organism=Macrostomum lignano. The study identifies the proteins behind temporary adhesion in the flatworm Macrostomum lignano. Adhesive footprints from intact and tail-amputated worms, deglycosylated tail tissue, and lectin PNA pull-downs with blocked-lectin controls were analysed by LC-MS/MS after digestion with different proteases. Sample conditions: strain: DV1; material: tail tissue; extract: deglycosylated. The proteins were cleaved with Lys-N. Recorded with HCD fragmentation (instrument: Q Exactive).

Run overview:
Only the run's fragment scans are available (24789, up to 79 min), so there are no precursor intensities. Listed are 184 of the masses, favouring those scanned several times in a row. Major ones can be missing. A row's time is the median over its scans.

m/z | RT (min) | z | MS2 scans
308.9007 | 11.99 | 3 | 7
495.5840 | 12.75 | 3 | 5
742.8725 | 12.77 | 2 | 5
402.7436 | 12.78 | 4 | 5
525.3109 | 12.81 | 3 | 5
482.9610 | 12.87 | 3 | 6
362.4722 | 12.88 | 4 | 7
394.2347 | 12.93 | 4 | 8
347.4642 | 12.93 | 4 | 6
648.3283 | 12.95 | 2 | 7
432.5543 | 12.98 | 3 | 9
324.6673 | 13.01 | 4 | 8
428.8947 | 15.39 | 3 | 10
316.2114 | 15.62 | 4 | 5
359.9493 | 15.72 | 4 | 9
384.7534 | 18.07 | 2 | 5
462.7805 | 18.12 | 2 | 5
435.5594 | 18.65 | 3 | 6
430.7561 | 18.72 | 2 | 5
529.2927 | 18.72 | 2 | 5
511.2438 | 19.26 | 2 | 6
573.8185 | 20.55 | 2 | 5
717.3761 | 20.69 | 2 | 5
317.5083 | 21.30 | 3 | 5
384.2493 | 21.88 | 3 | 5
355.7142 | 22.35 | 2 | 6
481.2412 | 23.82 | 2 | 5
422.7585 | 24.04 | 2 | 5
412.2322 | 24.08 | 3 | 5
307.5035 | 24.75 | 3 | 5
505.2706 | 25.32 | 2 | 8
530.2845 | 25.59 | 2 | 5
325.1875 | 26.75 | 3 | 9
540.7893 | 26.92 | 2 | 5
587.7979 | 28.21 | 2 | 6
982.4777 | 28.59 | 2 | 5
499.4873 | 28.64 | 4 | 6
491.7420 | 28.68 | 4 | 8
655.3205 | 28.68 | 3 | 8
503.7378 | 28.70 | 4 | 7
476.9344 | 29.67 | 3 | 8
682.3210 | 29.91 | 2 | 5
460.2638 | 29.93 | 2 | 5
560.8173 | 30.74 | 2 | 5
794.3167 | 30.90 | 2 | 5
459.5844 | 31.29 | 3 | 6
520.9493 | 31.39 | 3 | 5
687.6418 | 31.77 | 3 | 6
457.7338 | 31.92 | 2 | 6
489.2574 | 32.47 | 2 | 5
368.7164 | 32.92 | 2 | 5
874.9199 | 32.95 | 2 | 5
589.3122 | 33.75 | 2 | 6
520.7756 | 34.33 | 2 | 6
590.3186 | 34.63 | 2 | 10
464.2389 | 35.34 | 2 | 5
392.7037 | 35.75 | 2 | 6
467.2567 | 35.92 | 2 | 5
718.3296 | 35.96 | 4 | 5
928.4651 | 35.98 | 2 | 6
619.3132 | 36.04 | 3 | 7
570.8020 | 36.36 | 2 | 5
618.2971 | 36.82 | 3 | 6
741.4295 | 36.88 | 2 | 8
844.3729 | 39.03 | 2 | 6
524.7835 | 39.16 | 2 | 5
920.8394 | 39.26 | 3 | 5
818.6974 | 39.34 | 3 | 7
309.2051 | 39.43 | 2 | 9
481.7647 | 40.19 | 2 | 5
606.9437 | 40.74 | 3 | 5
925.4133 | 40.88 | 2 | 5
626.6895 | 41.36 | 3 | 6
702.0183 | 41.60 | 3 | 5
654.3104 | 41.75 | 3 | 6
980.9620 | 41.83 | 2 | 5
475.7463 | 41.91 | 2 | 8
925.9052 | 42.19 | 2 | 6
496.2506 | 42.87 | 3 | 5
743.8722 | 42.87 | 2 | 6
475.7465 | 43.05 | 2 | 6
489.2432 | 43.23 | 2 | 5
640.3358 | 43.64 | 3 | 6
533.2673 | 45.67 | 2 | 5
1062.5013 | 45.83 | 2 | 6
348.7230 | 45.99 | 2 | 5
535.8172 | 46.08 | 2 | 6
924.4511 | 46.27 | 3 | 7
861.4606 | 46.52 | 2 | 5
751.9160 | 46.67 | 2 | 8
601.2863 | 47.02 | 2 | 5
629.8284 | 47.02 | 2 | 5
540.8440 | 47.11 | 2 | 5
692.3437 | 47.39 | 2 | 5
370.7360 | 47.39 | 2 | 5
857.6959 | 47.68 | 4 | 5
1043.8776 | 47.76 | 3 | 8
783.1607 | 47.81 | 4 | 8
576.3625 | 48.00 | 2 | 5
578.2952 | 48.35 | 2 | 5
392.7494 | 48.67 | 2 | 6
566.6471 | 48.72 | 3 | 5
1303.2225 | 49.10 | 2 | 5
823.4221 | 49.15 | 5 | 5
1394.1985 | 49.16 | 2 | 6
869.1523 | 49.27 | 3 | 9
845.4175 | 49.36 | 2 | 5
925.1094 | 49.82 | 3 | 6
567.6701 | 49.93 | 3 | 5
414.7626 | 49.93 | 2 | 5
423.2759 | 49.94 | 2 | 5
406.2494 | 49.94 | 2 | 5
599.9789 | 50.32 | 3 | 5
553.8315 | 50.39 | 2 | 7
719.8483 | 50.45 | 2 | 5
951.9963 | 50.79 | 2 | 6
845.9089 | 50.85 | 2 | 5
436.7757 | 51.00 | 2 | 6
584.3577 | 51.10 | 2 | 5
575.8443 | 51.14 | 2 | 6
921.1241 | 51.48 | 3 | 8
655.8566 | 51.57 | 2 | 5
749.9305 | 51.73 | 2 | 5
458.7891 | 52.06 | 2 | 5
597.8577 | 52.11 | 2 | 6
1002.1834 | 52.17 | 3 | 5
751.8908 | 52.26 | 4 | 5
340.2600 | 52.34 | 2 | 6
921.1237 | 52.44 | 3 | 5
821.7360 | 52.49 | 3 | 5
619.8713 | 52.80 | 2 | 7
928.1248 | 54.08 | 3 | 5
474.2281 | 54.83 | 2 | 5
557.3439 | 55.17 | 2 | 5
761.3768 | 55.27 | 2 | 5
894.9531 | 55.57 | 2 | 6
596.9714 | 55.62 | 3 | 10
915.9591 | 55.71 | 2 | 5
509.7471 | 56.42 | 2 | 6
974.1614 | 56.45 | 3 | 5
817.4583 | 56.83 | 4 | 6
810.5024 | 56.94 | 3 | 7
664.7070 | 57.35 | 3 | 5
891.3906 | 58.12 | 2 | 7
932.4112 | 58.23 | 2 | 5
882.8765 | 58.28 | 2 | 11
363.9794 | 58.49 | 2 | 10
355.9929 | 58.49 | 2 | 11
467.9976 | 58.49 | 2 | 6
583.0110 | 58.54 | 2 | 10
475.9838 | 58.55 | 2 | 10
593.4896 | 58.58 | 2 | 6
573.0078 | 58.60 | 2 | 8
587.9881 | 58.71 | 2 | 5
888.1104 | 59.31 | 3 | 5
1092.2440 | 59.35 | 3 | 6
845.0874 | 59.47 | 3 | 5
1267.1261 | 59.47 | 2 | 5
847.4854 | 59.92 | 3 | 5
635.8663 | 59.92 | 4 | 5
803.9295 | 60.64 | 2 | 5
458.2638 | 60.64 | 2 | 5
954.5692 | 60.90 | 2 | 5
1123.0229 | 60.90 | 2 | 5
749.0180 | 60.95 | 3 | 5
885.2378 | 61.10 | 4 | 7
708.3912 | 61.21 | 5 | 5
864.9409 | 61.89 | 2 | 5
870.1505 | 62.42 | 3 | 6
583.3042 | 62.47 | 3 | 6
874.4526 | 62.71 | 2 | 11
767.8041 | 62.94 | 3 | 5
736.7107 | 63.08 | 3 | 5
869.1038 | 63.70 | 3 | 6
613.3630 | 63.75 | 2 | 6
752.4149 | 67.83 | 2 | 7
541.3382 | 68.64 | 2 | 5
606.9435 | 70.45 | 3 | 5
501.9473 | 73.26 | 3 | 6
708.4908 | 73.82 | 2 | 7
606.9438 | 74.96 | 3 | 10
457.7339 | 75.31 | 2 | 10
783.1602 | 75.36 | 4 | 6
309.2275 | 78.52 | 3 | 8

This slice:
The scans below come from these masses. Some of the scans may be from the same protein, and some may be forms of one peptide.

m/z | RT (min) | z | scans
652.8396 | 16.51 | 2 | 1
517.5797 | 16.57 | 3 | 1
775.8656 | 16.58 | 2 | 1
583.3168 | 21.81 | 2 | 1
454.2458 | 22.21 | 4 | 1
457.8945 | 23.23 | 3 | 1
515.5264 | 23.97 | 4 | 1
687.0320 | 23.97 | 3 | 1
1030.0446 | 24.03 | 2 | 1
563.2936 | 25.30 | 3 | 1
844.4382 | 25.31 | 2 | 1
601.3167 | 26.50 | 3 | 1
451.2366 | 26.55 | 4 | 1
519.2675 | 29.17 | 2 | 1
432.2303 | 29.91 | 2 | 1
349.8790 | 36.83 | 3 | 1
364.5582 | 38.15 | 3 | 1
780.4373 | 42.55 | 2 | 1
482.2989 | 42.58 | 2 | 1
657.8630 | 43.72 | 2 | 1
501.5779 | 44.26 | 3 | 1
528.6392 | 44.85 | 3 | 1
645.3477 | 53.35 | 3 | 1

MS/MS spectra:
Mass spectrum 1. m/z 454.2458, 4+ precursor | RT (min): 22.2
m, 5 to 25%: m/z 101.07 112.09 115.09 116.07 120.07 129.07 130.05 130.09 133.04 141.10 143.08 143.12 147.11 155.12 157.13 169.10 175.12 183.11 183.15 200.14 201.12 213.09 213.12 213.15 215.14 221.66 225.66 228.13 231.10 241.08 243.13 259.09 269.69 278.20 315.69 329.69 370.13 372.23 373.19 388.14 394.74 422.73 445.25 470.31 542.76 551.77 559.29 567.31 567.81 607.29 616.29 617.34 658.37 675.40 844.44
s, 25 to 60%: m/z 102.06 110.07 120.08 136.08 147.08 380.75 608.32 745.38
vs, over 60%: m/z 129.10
Call: KKAAALEEEVHYRAAQ - 0.99
Labelled peaks: 147.08 is y1+, 445.25 is y4+, 608.32 is y5+, 745.38 is y6+, 373.19 is y6++, 844.44 is y7+, 422.73 is y7++, 551.77 is y9++, 616.29 is y10++, 129.10 is b2++, 200.14 is b4++, 470.31 is b5+, 129.07 is y1-H2O+, 130.05 is y1-NH3+, 542.76 is y9-H2O++, 607.29 is y10-H2O++, 115.09 is int. AA-CO, 143.08 is int. AA, 215.14 is int. LE-CO, 231.10 is int. EE-CO, 241.08 is int. EE-H2O, 243.13 is int. LE, 259.09 is int. EE, 370.13 is int. EEE-H2O, 388.14 is int. EEE, 101.07 is imm. Q, 102.06 is imm. E, 110.07 is imm. H, 112.09 is imm. R-NH3, 136.08 is imm. Y

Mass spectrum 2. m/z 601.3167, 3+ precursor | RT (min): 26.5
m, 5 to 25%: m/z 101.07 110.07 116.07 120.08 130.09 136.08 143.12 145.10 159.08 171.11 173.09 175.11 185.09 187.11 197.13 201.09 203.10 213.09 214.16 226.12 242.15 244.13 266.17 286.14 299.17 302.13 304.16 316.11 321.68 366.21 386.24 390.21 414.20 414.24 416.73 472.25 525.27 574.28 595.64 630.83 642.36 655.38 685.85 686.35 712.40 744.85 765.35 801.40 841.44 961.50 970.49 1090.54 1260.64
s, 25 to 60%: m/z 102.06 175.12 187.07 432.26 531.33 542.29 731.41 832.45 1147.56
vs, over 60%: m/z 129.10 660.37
Call: KDGIQIGEETAEVKER - 0.99
Labelled peaks: 175.12 is y1+, 304.16 is y2+, 432.26 is y3+, 531.33 is y4+, 266.17 is y4++, 660.37 is y5+, 731.41 is y6+, 366.21 is y6++, 832.45 is y7+, 416.73 is y7++, 961.50 is y8+, 1090.54 is y9+, 1147.56 is y10+, 574.28 is y10++, 1260.64 is y11+, 630.83 is y11++, 244.13 is b2+, 414.24 is b4+, 542.29 is b5+, 655.38 is b6+, 712.40 is b7+, 841.44 is b8+, 970.49 is b9+, 685.85 is b13++, 642.36 is y5-H2O+, 321.68 is y5-H2O++, 472.25 is y8-H2O++, 686.35 is y12-NH3++, 226.12 is b2-H2O+, 525.27 is b5-NH3+, 386.24 is a4+, 595.64 is precursor-NH3+++, 143.12 is int. GI-CO, 145.10 is int. TA-CO, 159.08 is int. GE-CO, 171.11 is int. GI, 173.09 is int. TA, 187.07 is int. GE, 201.09 is int. AE, 214.16 is int. IQ-CO, 242.15 is int. IQ, 286.14 is int. DGI, 299.17 is int. GIQ, 302.13 is int. ETA, 316.11 is int. GEE, 414.20 is int. DGIQ, 101.07 is imm. Q, 102.06 is imm. E

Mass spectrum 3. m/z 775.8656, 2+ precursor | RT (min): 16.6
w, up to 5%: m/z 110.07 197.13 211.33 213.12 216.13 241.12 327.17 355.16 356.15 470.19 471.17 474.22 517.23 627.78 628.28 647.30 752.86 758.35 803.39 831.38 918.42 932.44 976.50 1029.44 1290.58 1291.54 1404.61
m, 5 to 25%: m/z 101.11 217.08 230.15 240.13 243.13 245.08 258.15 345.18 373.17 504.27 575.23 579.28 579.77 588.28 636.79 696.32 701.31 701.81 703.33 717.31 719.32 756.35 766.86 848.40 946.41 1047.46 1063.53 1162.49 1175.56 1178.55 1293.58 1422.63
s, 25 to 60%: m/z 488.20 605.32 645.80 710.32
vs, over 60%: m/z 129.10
Call: KEDDSKAGDTKDEL - 0.99
Labelled peaks: 504.27 is y4+, 605.32 is y5+, 848.40 is y8+, 976.50 is y9+, 1063.53 is y10+, 1178.55 is y11+, 1293.58 is y12+, 647.30 is y12++, 1422.63 is y13+, 258.15 is b2+, 373.17 is b3+, 488.20 is b4+, 575.23 is b5+, 703.33 is b6+, 831.38 is b8+, 946.41 is b9+, 1047.46 is b10+, 1175.56 is b11+, 588.28 is b11++, 1290.58 is b12+, 645.80 is b12++, 710.32 is b13++, 243.13 is y2-H2O+, 1404.61 is y13-H2O+, 240.13 is b2-H2O+, 241.12 is b2-NH3+, 355.16 is b3-H2O+, 356.15 is b3-NH3+, 470.19 is b4-H2O+, 471.17 is b4-NH3+, 756.35 is b7-H2O+, 1029.44 is b10-H2O+, 579.28 is b11-H2O++, 579.77 is b11-NH3++, 636.79 is b12-H2O++, 701.31 is b13-H2O++, 701.81 is b13-NH3++, 101.11 is a1+, 230.15 is a2+, 345.18 is a3+, 803.39 is a8+, 918.42 is a9+, 766.86 is precursor-H2O++, 216.13 is int. SK, 217.08 is int. DT, 245.08 is int. ED, 474.22 is int. TKDE

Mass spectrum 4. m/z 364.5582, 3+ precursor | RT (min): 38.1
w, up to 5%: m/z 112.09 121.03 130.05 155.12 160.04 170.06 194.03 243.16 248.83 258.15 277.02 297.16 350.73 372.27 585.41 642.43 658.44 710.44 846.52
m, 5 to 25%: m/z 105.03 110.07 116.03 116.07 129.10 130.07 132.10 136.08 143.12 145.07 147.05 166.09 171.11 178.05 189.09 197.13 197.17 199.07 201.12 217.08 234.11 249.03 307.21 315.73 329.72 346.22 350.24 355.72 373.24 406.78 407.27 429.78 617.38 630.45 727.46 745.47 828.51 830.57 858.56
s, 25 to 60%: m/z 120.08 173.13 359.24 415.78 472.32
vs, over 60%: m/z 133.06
Call: KIRFLSLTN - 0.99
Labelled peaks: 133.06 is y1+, 234.11 is y2+, 658.44 is b5+, 329.72 is b5++, 745.47 is b6+, 373.24 is b6++, 858.56 is b7+, 429.78 is b7++, 116.03 is y1-NH3+, 217.08 is y2-NH3+, 727.46 is b6-H2O+, 630.45 is a5+, 830.57 is a7+, 112.09 is imm. R-NH3, 120.08 is imm. F

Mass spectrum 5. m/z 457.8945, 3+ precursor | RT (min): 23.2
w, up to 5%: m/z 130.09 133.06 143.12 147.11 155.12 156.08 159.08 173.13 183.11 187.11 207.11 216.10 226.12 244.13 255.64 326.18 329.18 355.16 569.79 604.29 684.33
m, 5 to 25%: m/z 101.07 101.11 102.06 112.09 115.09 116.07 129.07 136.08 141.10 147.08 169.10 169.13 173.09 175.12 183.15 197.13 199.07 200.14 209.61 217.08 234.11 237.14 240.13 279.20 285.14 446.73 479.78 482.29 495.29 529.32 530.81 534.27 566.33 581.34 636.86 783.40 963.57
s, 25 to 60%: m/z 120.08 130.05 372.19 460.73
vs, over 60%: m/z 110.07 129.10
Call: KAGDPSQVHFASQ - 0.99
Labelled peaks: 147.08 is y1+, 234.11 is y2+, 200.14 is b2+, 372.19 is b4+, 684.33 is b7+, 783.40 is b8+, 460.73 is b9++, 534.27 is b10++, 569.79 is b11++, 129.07 is y1-H2O+, 130.05 is y1-NH3+, 216.10 is y2-H2O+, 217.08 is y2-NH3+, 183.11 is b2-NH3+, 240.13 is b3-NH3+, 355.16 is b4-NH3+, 226.12 is b5-H2O++, 604.29 is b12-H2O++, 101.11 is a1+, 159.08 is int. AS, 237.14 is int. VH, 285.14 is int. HF, 101.07 is imm. Q, 110.07 is imm. H, 120.08 is imm. F

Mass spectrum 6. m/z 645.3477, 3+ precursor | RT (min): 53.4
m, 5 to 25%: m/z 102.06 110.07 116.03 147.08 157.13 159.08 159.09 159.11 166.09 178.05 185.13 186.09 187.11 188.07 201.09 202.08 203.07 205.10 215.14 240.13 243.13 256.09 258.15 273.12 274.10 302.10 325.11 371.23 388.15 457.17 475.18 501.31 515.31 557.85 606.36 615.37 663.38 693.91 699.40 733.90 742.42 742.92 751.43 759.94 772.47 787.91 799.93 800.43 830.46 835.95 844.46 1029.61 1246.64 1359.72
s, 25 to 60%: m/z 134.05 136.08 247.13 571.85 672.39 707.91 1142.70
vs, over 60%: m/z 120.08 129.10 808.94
Call: KEIFLRELISNASDAID - 0.50 or KEIFLRELISNASDALD - 0.50
The sequence fits with Ile and with Leu.
Labelled peaks (first sequence): 134.05 is y1+, 247.13 is y2+, 258.15 is b2+, 371.23 is b3+, 1029.61 is b8+, 515.31 is b8++, 1142.70 is b9+, 571.85 is b9++, 615.37 is b10++, 672.39 is b11++, 707.91 is b12++, 751.43 is b13++, 808.94 is b14++, 844.46 is b15++, 116.03 is y1-H2O+, 240.13 is b2-H2O+, 606.36 is b10-H2O++, 663.38 is b11-H2O++, 699.40 is b12-NH3++, 742.42 is b13-H2O++, 742.92 is b13-NH3++, 799.93 is b14-H2O++, 800.43 is b14-NH3++, 835.95 is b15-NH3++, 157.13 is int. AI-CO, 159.08 is int. AS, 185.13 is int. AI, 186.09 is int. NA, 202.08 is int. SN, 203.07 is int. SD, 215.14 is int. EI-CO, 243.13 is int. EI, 256.09 is int. ASD-H2O, 273.12 is int. SNA, 274.10 is int. ASD, 388.15 is int. NASD, 102.06 is imm. E, 120.08 is imm. F

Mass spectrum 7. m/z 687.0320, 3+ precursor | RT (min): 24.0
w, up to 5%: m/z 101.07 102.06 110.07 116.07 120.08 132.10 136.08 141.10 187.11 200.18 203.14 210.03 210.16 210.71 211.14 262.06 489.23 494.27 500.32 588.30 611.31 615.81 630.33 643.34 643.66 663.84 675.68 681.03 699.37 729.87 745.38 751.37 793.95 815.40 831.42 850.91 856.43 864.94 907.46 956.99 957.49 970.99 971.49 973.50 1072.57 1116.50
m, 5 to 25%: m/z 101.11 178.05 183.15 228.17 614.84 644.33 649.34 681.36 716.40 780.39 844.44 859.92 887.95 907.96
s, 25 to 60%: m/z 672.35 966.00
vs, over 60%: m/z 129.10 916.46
Call: KVGSKTDDRVVEREEQAI - 0.99
Labelled peaks: 132.10 is y1+, 203.14 is y2+, 745.38 is y6+, 973.50 is y8+, 1072.57 is y9+, 614.84 is y10++, 672.35 is y11++, 729.87 is y12++, 780.39 is y13++, 844.44 is y14++, 887.95 is y15++, 916.46 is y16++, 611.31 is y16+++, 966.00 is y17++, 644.33 is y17+++, 228.17 is b2+, 500.32 is b5+, 716.40 is b7+, 831.42 is b8+, 494.27 is b9++, 864.94 is b15++, 663.84 is y11-NH3++, 907.46 is y16-H2O++, 907.96 is y16-NH3++, 956.99 is y17-H2O++, 957.49 is y17-NH3++, 210.16 is b2-H2O+, 211.14 is b2-NH3+, 699.37 is b7-NH3+, 649.34 is b12-NH3++, 101.11 is a1+, 200.18 is a2+, 681.03 is precursor-H2O+++, 681.36 is precursor-NH3+++, 101.07 is imm. Q, 102.06 is imm. E

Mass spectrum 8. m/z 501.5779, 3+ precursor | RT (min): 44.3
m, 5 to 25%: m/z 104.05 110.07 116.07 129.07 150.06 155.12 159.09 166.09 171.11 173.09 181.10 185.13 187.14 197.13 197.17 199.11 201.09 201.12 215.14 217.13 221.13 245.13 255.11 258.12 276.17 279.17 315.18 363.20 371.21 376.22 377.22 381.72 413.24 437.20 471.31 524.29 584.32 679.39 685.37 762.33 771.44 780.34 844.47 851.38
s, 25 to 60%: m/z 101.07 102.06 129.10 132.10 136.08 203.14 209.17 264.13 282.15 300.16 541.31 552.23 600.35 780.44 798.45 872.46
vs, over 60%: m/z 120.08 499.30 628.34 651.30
Call: KFTFQAEVDRMM - 0.99
Labelled peaks: 150.06 is y1+, 437.20 is y3+, 552.23 is y4+, 651.30 is y5+, 780.34 is y6+, 851.38 is y7+, 276.17 is b2+, 377.22 is b3+, 524.29 is b4+, 762.33 is y6-H2O+, 282.15 is int. AEV-H2O, 300.16 is int. AEV, 371.21 is int. VDR, 101.07 is imm. Q, 102.06 is imm. E, 104.05 is imm. M, 120.08 is imm. F

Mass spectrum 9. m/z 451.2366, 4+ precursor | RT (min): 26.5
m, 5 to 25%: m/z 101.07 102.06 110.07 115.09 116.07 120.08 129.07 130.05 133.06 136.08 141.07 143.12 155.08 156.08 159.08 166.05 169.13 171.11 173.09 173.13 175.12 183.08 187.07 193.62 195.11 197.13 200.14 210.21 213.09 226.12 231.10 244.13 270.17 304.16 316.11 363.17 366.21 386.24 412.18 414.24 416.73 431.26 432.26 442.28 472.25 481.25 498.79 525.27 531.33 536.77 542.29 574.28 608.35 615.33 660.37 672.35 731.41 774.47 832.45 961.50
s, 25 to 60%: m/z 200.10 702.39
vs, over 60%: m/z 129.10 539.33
Same neutral mass as scan 2, at another charge and at about the same time. Recurring here: that scan's y4+, y5+, y6+, y6++, y7+, y7++, y8+ and y10++.
Call: KDGIQIGEETAEVKER - 0.90
Labelled peaks: 175.12 is y1+, 304.16 is y2+, 432.26 is y3+, 531.33 is y4+, 660.37 is y5+, 731.41 is y6+, 366.21 is y6++, 832.45 is y7+, 416.73 is y7++, 961.50 is y8+, 481.25 is y8++, 574.28 is y10++, 244.13 is b2+, 414.24 is b4+, 542.29 is b5+, 472.25 is y8-H2O++, 536.77 is y9-H2O++, 226.12 is b2-H2O+, 525.27 is b5-NH3+, 386.24 is a4+, 316.11 is int. GEE, 101.07 is imm. Q, 102.06 is imm. E

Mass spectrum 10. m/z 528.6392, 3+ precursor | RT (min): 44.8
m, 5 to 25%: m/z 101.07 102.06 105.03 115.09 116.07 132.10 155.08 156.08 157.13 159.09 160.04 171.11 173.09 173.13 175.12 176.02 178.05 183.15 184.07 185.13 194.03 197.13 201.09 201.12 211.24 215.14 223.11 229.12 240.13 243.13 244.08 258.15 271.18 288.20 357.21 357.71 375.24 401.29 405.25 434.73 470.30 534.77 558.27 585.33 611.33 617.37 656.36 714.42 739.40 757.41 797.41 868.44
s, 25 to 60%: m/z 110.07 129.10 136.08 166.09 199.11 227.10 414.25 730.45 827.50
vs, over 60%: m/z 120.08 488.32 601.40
Call: KEVLDATPELSIRI - 0.99
Labelled peaks: 132.10 is y1+, 288.20 is y2+, 401.29 is y3+, 488.32 is y4+, 601.40 is y5+, 730.45 is y6+, 827.50 is y7+, 414.25 is y7++, 258.15 is b2+, 357.21 is b3+, 470.30 is b4+, 585.33 is b5+, 656.36 is b6+, 757.41 is b7+, 271.18 is y2-NH3+, 405.25 is y7-H2O++, 240.13 is b2-H2O+, 739.40 is b7-H2O+, 102.06 is imm. E

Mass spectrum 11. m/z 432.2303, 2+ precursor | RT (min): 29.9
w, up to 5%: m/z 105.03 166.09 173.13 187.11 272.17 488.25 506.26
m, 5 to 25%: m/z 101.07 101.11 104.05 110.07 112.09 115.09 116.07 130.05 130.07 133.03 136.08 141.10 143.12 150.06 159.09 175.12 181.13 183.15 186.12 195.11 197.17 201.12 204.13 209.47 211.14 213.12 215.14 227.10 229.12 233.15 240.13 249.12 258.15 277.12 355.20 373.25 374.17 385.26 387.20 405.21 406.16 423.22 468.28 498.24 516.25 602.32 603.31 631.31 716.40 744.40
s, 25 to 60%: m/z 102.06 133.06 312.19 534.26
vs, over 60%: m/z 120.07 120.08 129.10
Call: KEFEPLT - 0.99
Labelled peaks: 120.07 is y1+, 233.15 is y2+, 258.15 is b2+, 405.21 is b3+, 534.26 is b4+, 631.31 is b5+, 744.40 is b6+, 102.06 is y1-H2O+, 215.14 is y2-H2O+, 312.19 is y3-H2O+, 240.13 is b2-H2O+, 387.20 is b3-H2O+, 516.25 is b4-H2O+, 101.11 is a1+, 506.26 is a4+, 603.31 is a5+, 716.40 is a6+, 423.22 is precursor-H2O++, 183.15 is int. PL-CO, 211.14 is int. PL, 227.10 is int. EP, 249.12 is int. EF-CO, 277.12 is int. EF, 374.17 is int. FEP, 406.16 is int. EFE, 120.08 is imm. F

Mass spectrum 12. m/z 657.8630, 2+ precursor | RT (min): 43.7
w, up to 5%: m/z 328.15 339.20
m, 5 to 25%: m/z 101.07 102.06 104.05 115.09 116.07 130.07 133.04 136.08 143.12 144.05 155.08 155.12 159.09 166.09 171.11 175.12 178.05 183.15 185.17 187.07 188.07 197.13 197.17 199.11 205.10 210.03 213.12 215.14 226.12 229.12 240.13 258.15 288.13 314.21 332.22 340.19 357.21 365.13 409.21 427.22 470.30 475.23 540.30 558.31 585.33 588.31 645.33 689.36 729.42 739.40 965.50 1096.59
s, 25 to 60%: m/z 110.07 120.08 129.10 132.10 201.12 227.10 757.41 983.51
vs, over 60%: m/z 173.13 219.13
Compared with scan 10, this peptide measures about 269.18 Da lighter. Shared peaks include that scan's b2+, b3+, b4+, b5+, b7+ and y1+. Moved by the same mass: that scan's y4+ to 219.13 (y2+ here), y5+ to 332.22 (y3+ here), y7+ to 558.31 (y5+ here).
Call: KEVLDATPELSI - 0.99
Labelled peaks: 132.10 is y1+, 219.13 is y2+, 332.22 is y3+, 558.31 is y5+, 258.15 is b2+, 357.21 is b3+, 470.30 is b4+, 585.33 is b5+, 757.41 is b7+, 983.51 is b9+, 1096.59 is b10+, 201.12 is y2-H2O+, 314.21 is y3-H2O+, 540.30 is y5-H2O+, 240.13 is b2-H2O+, 339.20 is b3-H2O+, 340.19 is b3-NH3+, 739.40 is b7-H2O+, 965.50 is b9-H2O+, 729.42 is a7+, 171.11 is int. TP-CO, 187.07 is int. DA, 199.11 is int. TP, 227.10 is int. PE, 229.12 is int. EV, 328.15 is int. TPE, 427.22 is int. PELS, 102.06 is imm. E

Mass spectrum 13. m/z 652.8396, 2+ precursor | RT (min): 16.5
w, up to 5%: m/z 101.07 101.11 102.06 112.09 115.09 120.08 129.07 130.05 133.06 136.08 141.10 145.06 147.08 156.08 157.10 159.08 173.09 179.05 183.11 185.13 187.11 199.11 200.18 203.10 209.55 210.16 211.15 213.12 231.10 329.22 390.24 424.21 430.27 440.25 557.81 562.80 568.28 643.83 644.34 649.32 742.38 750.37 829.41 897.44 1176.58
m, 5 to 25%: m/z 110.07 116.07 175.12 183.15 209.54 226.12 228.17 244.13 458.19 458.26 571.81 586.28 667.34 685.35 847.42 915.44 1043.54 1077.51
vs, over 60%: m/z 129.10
Call: KVTEPTGSDKVGS - 0.99
Labelled peaks: 390.24 is y4+, 649.32 is y7+, 750.37 is y8+, 847.42 is y9+, 424.21 is y9++, 1077.51 is y11+, 1176.58 is y12+, 228.17 is b2+, 329.22 is b3+, 458.26 is b4+, 915.44 is b9+, 1043.54 is b10+, 571.81 is b11++, 145.06 is y2-H2O+, 244.13 is y3-H2O+, 829.41 is y9-H2O+, 210.16 is b2-H2O+, 211.15 is b2-NH3+, 440.25 is b4-H2O+, 897.44 is b9-H2O+, 562.80 is b11-H2O++, 101.11 is a1+, 200.18 is a2+, 430.27 is a4+, 643.83 is precursor-H2O++, 458.19 is int. PTGSD, 586.28 is int. PTGSDK, 102.06 is imm. E, 644.34 is precursor-H2O++ M+1

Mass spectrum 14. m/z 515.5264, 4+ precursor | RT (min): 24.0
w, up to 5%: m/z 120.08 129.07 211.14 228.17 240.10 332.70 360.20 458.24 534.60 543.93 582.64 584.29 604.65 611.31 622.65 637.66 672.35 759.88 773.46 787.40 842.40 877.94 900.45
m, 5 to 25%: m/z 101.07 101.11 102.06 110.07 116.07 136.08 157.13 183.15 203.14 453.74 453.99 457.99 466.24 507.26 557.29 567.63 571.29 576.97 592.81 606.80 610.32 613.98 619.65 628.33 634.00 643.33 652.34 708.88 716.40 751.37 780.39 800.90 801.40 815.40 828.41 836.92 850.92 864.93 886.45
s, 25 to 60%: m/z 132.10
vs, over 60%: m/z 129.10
Same neutral mass as scan 7, at another charge and at about the same time. Shared peaks include scan 7's b2+, b7+, y1+, y2+, y11++, y13++ and y16+++.
Call: KVGSKTDDRVVEREEQAI - 0.90
Labelled peaks: 132.10 is y1+, 203.14 is y2+, 672.35 is y11++, 780.39 is y13++, 611.31 is y16+++, 228.17 is b2+, 716.40 is b7+, 576.97 is b15+++, 619.65 is b16+++, 643.33 is b17+++, 211.14 is b2-NH3+, 101.11 is a1+, 101.07 is imm. Q, 102.06 is imm. E

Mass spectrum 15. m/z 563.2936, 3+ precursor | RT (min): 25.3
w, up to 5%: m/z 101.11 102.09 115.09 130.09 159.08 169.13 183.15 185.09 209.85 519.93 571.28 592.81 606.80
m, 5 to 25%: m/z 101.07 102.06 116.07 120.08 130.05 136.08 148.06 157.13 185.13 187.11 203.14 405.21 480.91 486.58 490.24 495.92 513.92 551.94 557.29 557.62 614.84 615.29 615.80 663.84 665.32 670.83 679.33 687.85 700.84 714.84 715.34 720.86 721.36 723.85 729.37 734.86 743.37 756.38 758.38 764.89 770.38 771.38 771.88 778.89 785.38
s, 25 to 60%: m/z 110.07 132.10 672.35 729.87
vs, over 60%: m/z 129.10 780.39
Relative to scan 7, this peptide measures about 371.22 Da lighter. Shared peaks include scan 7's y1+, y2+, y10++, y11++, y12++ and y13++.
Call: KTDDRVVEREEQAI - 0.99
Labelled peaks: 132.10 is y1+, 203.14 is y2+, 614.84 is y10++, 672.35 is y11++, 729.87 is y12++, 780.39 is y13++, 743.37 is b12++, 778.89 is b13++, 185.13 is y2-H2O+, 663.84 is y11-NH3++, 720.86 is y12-H2O++, 721.36 is y12-NH3++, 771.38 is y13-H2O++, 771.88 is y13-NH3++, 670.83 is b11-NH3++, 734.86 is b12-NH3++, 770.38 is b13-NH3++, 101.11 is a1+, 557.29 is precursor-H2O+++, 557.62 is precursor-NH3+++, 101.07 is imm. Q, 102.06 is imm. E

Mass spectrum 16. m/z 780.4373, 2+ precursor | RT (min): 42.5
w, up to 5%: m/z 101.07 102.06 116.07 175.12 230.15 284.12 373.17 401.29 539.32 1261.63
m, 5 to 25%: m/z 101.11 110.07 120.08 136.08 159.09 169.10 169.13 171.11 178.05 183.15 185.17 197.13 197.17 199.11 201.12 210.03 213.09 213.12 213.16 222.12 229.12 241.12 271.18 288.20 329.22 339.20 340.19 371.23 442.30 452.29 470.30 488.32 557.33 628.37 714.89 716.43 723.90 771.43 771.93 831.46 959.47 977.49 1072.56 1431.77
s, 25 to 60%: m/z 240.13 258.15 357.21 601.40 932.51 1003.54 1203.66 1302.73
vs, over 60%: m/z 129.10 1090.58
Call: KEVLSATDDLSIRI - 0.99
Labelled peaks: 288.20 is y2+, 401.29 is y3+, 488.32 is y4+, 601.40 is y5+, 716.43 is y6+, 831.46 is y7+, 932.51 is y8+, 1003.54 is y9+, 1090.58 is y10+, 1203.66 is y11+, 1302.73 is y12+, 1431.77 is y13+, 258.15 is b2+, 357.21 is b3+, 470.30 is b4+, 557.33 is b5+, 628.37 is b6+, 959.47 is b9+, 1072.56 is b10+, 714.89 is b13++, 271.18 is y2-NH3+, 240.13 is b2-H2O+, 241.12 is b2-NH3+, 339.20 is b3-H2O+, 340.19 is b3-NH3+, 452.29 is b4-H2O+, 539.32 is b5-H2O+, 101.11 is a1+, 230.15 is a2+, 329.22 is a3+, 442.30 is a4+, 771.43 is precursor-H2O++, 771.93 is precursor-NH3++, 185.17 is int. VL-CO, 201.12 is int. LS, 213.16 is int. VL, 229.12 is int. EV, 371.23 is int. VLSA, 102.06 is imm. E

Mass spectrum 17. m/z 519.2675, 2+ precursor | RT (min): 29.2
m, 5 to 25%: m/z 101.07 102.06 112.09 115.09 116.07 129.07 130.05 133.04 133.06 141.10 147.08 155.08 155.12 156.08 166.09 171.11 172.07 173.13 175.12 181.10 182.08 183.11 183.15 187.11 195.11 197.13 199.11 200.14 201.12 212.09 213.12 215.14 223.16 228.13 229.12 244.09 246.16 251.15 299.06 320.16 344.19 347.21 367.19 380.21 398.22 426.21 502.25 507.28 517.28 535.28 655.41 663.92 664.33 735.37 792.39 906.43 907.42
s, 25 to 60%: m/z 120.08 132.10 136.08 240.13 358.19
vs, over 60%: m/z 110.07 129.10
Call: KAFSTEAGNL - 0.99
Labelled peaks: 132.10 is y1+, 200.14 is b2+, 347.21 is b3+, 664.33 is b6+, 735.37 is b7+, 792.39 is b8+, 906.43 is b9+, 228.13 is y2-H2O+, 229.12 is y2-NH3+, 183.11 is b2-NH3+, 517.28 is b5-H2O+, 102.06 is imm. E, 120.08 is imm. F

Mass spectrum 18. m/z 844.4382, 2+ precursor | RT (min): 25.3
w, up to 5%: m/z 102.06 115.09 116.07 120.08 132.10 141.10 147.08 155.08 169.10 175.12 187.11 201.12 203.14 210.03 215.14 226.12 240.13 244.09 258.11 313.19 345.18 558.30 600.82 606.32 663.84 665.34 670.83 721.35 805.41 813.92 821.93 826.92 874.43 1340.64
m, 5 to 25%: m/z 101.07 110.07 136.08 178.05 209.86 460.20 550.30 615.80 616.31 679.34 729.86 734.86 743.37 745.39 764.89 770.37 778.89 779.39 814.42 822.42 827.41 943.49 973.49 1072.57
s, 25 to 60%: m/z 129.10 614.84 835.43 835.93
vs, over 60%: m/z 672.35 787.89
The same neutral mass as scan 15, at another charge and at about the same time. Shared peaks include that scan's b12++, b13++, y1+, y2+, y10++, y11++ and y12++.
Call: KTDDRVVEREEQAI - 0.99
Labelled peaks: 132.10 is y1+, 203.14 is y2+, 745.39 is y6+, 874.43 is y7+, 973.49 is y8+, 1072.57 is y9+, 614.84 is y10++, 672.35 is y11++, 729.86 is y12++, 345.18 is b3+, 460.20 is b4+, 616.31 is b5+, 943.49 is b8+, 550.30 is b9++, 679.34 is b11++, 743.37 is b12++, 778.89 is b13++, 313.19 is y3-H2O+, 606.32 is y10-NH3++, 663.84 is y11-NH3++, 721.35 is y12-NH3++, 1340.64 is b11-NH3+, 670.83 is b11-NH3++, 734.86 is b12-NH3++, 770.37 is b13-NH3++, 835.43 is precursor-H2O++, 835.93 is precursor-NH3++, 258.11 is int. EQ, 101.07 is imm. Q, 102.06 is imm. E, 779.39 is b13++ M+1

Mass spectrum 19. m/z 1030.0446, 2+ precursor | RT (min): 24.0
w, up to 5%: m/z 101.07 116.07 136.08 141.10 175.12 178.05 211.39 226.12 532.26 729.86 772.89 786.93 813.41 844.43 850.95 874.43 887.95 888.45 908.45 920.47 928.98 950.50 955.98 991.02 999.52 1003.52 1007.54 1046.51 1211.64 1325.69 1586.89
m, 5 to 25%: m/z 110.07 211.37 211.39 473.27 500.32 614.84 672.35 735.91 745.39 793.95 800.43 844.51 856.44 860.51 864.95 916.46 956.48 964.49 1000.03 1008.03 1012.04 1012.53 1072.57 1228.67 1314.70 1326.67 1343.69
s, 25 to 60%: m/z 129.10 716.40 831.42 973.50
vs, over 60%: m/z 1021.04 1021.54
The same neutral mass as scan 7, in a different charge state and at about the same time. Shared peaks include that scan's y8+, y9+, y10++, y11++, y12++, y14++, y15++ and y16++.
Call: KVGSKTDDRVVEREEQAI - 0.99
Labelled peaks: 745.39 is y6+, 874.43 is y7+, 973.50 is y8+, 1072.57 is y9+, 1228.67 is y10+, 614.84 is y10++, 1343.69 is y11+, 672.35 is y11++, 729.86 is y12++, 844.43 is y14++, 887.95 is y15++, 916.46 is y16++, 500.32 is b5+, 716.40 is b7+, 831.42 is b8+, 1314.70 is b12+, 735.91 is b13++, 800.43 is b14++, 864.95 is b15++, 928.98 is b16++, 964.49 is b17++, 1211.64 is y10-NH3+, 1325.69 is y11-H2O+, 1326.67 is y11-NH3+, 813.41 is b8-H2O+, 856.44 is b15-NH3++, 920.47 is b16-NH3++, 955.98 is b17-NH3++, 1021.04 is precursor-H2O++, 1021.54 is precursor-NH3++, 101.07 is imm. Q, 888.45 is y15++ M+1, 956.48 is b17-NH3++ M+1

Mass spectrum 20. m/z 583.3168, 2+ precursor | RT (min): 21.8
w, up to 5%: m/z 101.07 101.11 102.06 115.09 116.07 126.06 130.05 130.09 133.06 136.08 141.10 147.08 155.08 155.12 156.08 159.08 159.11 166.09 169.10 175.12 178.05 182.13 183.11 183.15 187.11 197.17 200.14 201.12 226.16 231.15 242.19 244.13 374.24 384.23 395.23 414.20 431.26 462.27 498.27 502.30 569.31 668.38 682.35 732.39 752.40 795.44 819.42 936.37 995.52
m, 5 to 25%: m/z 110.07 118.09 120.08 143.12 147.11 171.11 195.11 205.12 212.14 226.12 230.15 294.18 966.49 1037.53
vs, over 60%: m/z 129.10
Call: KAFSTEAGNLK - 0.99
Labelled peaks: 147.11 is y1+, 374.24 is y3+, 431.26 is y4+, 502.30 is y5+, 732.39 is y7+, 819.42 is y8+, 966.49 is y9+, 1037.53 is y10+, 200.14 is b2+, 129.10 is y1-H2O+, 130.09 is y1-NH3+, 242.19 is y2-H2O+, 182.13 is b2-H2O+, 183.11 is b2-NH3+, 101.11 is a1+, 102.06 is imm. E, 120.08 is imm. F

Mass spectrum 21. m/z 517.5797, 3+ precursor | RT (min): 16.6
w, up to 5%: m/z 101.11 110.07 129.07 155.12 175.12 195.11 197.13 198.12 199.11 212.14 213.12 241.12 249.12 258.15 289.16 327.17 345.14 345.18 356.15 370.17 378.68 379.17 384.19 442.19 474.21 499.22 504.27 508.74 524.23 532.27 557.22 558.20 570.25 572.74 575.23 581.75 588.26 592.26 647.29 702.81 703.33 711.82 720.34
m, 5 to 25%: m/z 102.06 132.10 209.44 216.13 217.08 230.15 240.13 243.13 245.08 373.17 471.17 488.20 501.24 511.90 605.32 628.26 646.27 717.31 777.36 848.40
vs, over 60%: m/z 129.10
The same neutral mass as scan 3, at another charge and at about the same time. Recurring here: scan 3's b3+, b4+, b5+, b6+, y4+, y5+, y8+ and y12++.
Call: KEDDSKAGDTKDEL - 0.99
Labelled peaks: 132.10 is y1+, 504.27 is y4+, 605.32 is y5+, 720.34 is y6+, 777.36 is y7+, 848.40 is y8+, 532.27 is y10++, 647.29 is y12++, 711.82 is y13++, 258.15 is b2+, 373.17 is b3+, 488.20 is b4+, 575.23 is b5+, 703.33 is b6+, 524.23 is b10++, 243.13 is y2-H2O+, 702.81 is y13-H2O++, 240.13 is b2-H2O+, 241.12 is b2-NH3+, 356.15 is b3-NH3+, 471.17 is b4-NH3+, 557.22 is b5-H2O+, 558.20 is b5-NH3+, 378.68 is b7-H2O++, 379.17 is b7-NH3++, 101.11 is a1+, 230.15 is a2+, 345.18 is a3+, 511.90 is precursor-NH3+++, 345.14 is int. AGDT, 102.06 is imm. E

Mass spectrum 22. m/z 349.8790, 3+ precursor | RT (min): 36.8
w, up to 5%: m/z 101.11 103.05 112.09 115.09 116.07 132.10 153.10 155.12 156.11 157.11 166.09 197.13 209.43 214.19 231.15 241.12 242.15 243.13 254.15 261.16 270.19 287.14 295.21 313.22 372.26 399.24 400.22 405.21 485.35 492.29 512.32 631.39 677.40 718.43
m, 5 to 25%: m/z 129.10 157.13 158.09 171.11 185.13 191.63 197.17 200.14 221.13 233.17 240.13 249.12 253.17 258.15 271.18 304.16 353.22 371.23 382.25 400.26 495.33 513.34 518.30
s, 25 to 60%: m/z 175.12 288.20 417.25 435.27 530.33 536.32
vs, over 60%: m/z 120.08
Call: KEIFLREL - 0.95
Labelled peaks: 132.10 is y1+, 417.25 is y3+, 530.33 is y4+, 677.40 is y5+, 258.15 is b2+, 371.23 is b3+, 518.30 is b4+, 243.13 is y2-H2O+, 399.24 is y3-H2O+, 400.22 is y3-NH3+, 512.32 is y4-H2O+, 240.13 is b2-H2O+, 241.12 is b2-NH3+, 353.22 is b3-H2O+, 101.11 is a1+, 112.09 is imm. R-NH3, 120.08 is imm. F

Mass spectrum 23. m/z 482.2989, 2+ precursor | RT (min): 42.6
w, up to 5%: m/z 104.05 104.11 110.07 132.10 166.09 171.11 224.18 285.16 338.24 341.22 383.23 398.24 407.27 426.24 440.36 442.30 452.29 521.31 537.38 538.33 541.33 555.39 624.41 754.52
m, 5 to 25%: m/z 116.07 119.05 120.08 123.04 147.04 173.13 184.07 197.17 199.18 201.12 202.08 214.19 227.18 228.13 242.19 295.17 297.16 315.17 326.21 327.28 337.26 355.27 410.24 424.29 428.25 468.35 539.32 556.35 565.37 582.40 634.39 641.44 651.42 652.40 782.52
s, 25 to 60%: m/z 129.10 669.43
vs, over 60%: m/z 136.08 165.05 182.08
Call: KLIINSLY - 0.99
Labelled peaks: 182.08 is y1+, 295.17 is y2+, 242.19 is b2+, 355.27 is b3+, 468.35 is b4+, 582.40 is b5+, 669.43 is b6+, 782.52 is b7+, 224.18 is b2-H2O+, 337.26 is b3-H2O+, 338.24 is b3-NH3+, 565.37 is b5-NH3+, 651.42 is b6-H2O+, 652.40 is b6-NH3+, 326.21 is b6-H2O++, 214.19 is a2+, 327.28 is a3+, 440.36 is a4+, 641.44 is a6+, 754.52 is a7+, 173.13 is int. SL-CO, 184.07 is int. NS-H2O, 199.18 is int. LI-CO, 201.12 is int. SL, 202.08 is int. NS, 227.18 is int. LI, 228.13 is int. IN, 297.16 is int. INS-H2O, 315.17 is int. INS, 341.22 is int. IIN, 428.25 is int. IINS, 136.08 is imm. Y

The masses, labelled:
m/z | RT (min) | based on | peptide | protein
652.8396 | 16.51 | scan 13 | KVTEPTGSDKVGS | Histidine kinase/HSP90-like ATPase domain-containing protein (A0A267DA48)
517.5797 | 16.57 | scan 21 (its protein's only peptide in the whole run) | KEDDSKAGDTKDEL | Uncharacterized protein (A0A267H1S8) (rests on one peptide)
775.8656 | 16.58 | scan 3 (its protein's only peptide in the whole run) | KEDDSKAGDTKDEL | Uncharacterized protein (A0A267H1S8) (rests on one peptide)
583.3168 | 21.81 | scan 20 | KAFSTEAGNLK | Large ribosomal subunit protein eL28 (A0A267DM88)
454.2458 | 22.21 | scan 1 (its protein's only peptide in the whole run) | KKAAALEEEVHYRAAQ | UspA domain-containing protein (A0A267GJC1) (rests on one peptide)
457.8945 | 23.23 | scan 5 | KAGDPSQVHFASQ | a variant or close relative of Histidine kinase/HSP90-like ATPase domain-containing protein (A0A267DA48)
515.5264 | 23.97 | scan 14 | KVGSKTDDRVVEREEQAI | Histidine kinase/HSP90-like ATPase domain-containing protein (A0A267DA48)
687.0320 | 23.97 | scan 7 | KVGSKTDDRVVEREEQAI | Histidine kinase/HSP90-like ATPase domain-containing protein (A0A267DA48)
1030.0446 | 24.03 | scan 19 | KVGSKTDDRVVEREEQAI | Histidine kinase/HSP90-like ATPase domain-containing protein (A0A267DA48)
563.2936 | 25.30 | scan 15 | KTDDRVVEREEQAI | Histidine kinase/HSP90-like ATPase domain-containing protein (A0A267DA48)
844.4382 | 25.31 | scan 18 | KTDDRVVEREEQAI | Histidine kinase/HSP90-like ATPase domain-containing protein (A0A267DA48)
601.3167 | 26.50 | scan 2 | KDGIQIGEETAEVKER | a variant or close relative of Histidine kinase/HSP90-like ATPase domain-containing protein (A0A267DA48)
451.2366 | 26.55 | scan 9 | KDGIQIGEETAEVKER | a variant or close relative of Histidine kinase/HSP90-like ATPase domain-containing protein (A0A267DA48)
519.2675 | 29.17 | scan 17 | KAFSTEAGNL | Large ribosomal subunit protein eL28 (A0A267DM88)
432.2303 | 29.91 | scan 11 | KEFEPLT | a variant or close relative of Histidine kinase/HSP90-like ATPase domain-containing protein (A0A267DA48)
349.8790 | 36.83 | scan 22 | KEIFLREL | Histidine kinase/HSP90-like ATPase domain-containing protein (A0A267DA48)
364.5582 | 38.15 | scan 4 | KIRFLSLTN | Histidine kinase/HSP90-like ATPase domain-containing protein (A0A267DA48)
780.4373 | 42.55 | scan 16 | KEVLSATDDLSIRI | Histidine kinase/HSP90-like ATPase domain-containing protein (A0A267DA48)
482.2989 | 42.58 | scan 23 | KLIINSLY | Histidine kinase/HSP90-like ATPase domain-containing protein (A0A267DA48)
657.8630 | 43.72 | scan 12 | KEVLDATPELSI | a variant or close relative of Histidine kinase/HSP90-like ATPase domain-containing protein (A0A267DA48)
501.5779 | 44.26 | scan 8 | KFTFQAEVDRMM | Histidine kinase/HSP90-like ATPase domain-containing protein (A0A267DA48)
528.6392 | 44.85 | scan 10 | KEVLDATPELSIRI | a variant or close relative of Histidine kinase/HSP90-like ATPase domain-containing protein (A0A267DA48)
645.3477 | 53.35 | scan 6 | KEIFLRELISNASDAID (I or L uncertain) | Histidine kinase/HSP90-like ATPase domain-containing protein (A0A267DA48)

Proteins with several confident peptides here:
- Scans 2, 4, 5, 6, 7, 8, 9, 10, 11, 12, 13, 14, 15, 16, 18, 19, 22 and 23: 14 peptides of Histidine kinase/HSP90-like ATPase domain-containing protein (BOX15_Mlig026879g3, A0A267DA48) or of its close relatives.
- Scans 17 and 20: 2 peptides of Large ribosomal subunit protein eL28 (BOX15_Mlig032696g1, A0A267DM88). These scans cover residues 45-55 of its 151 residues.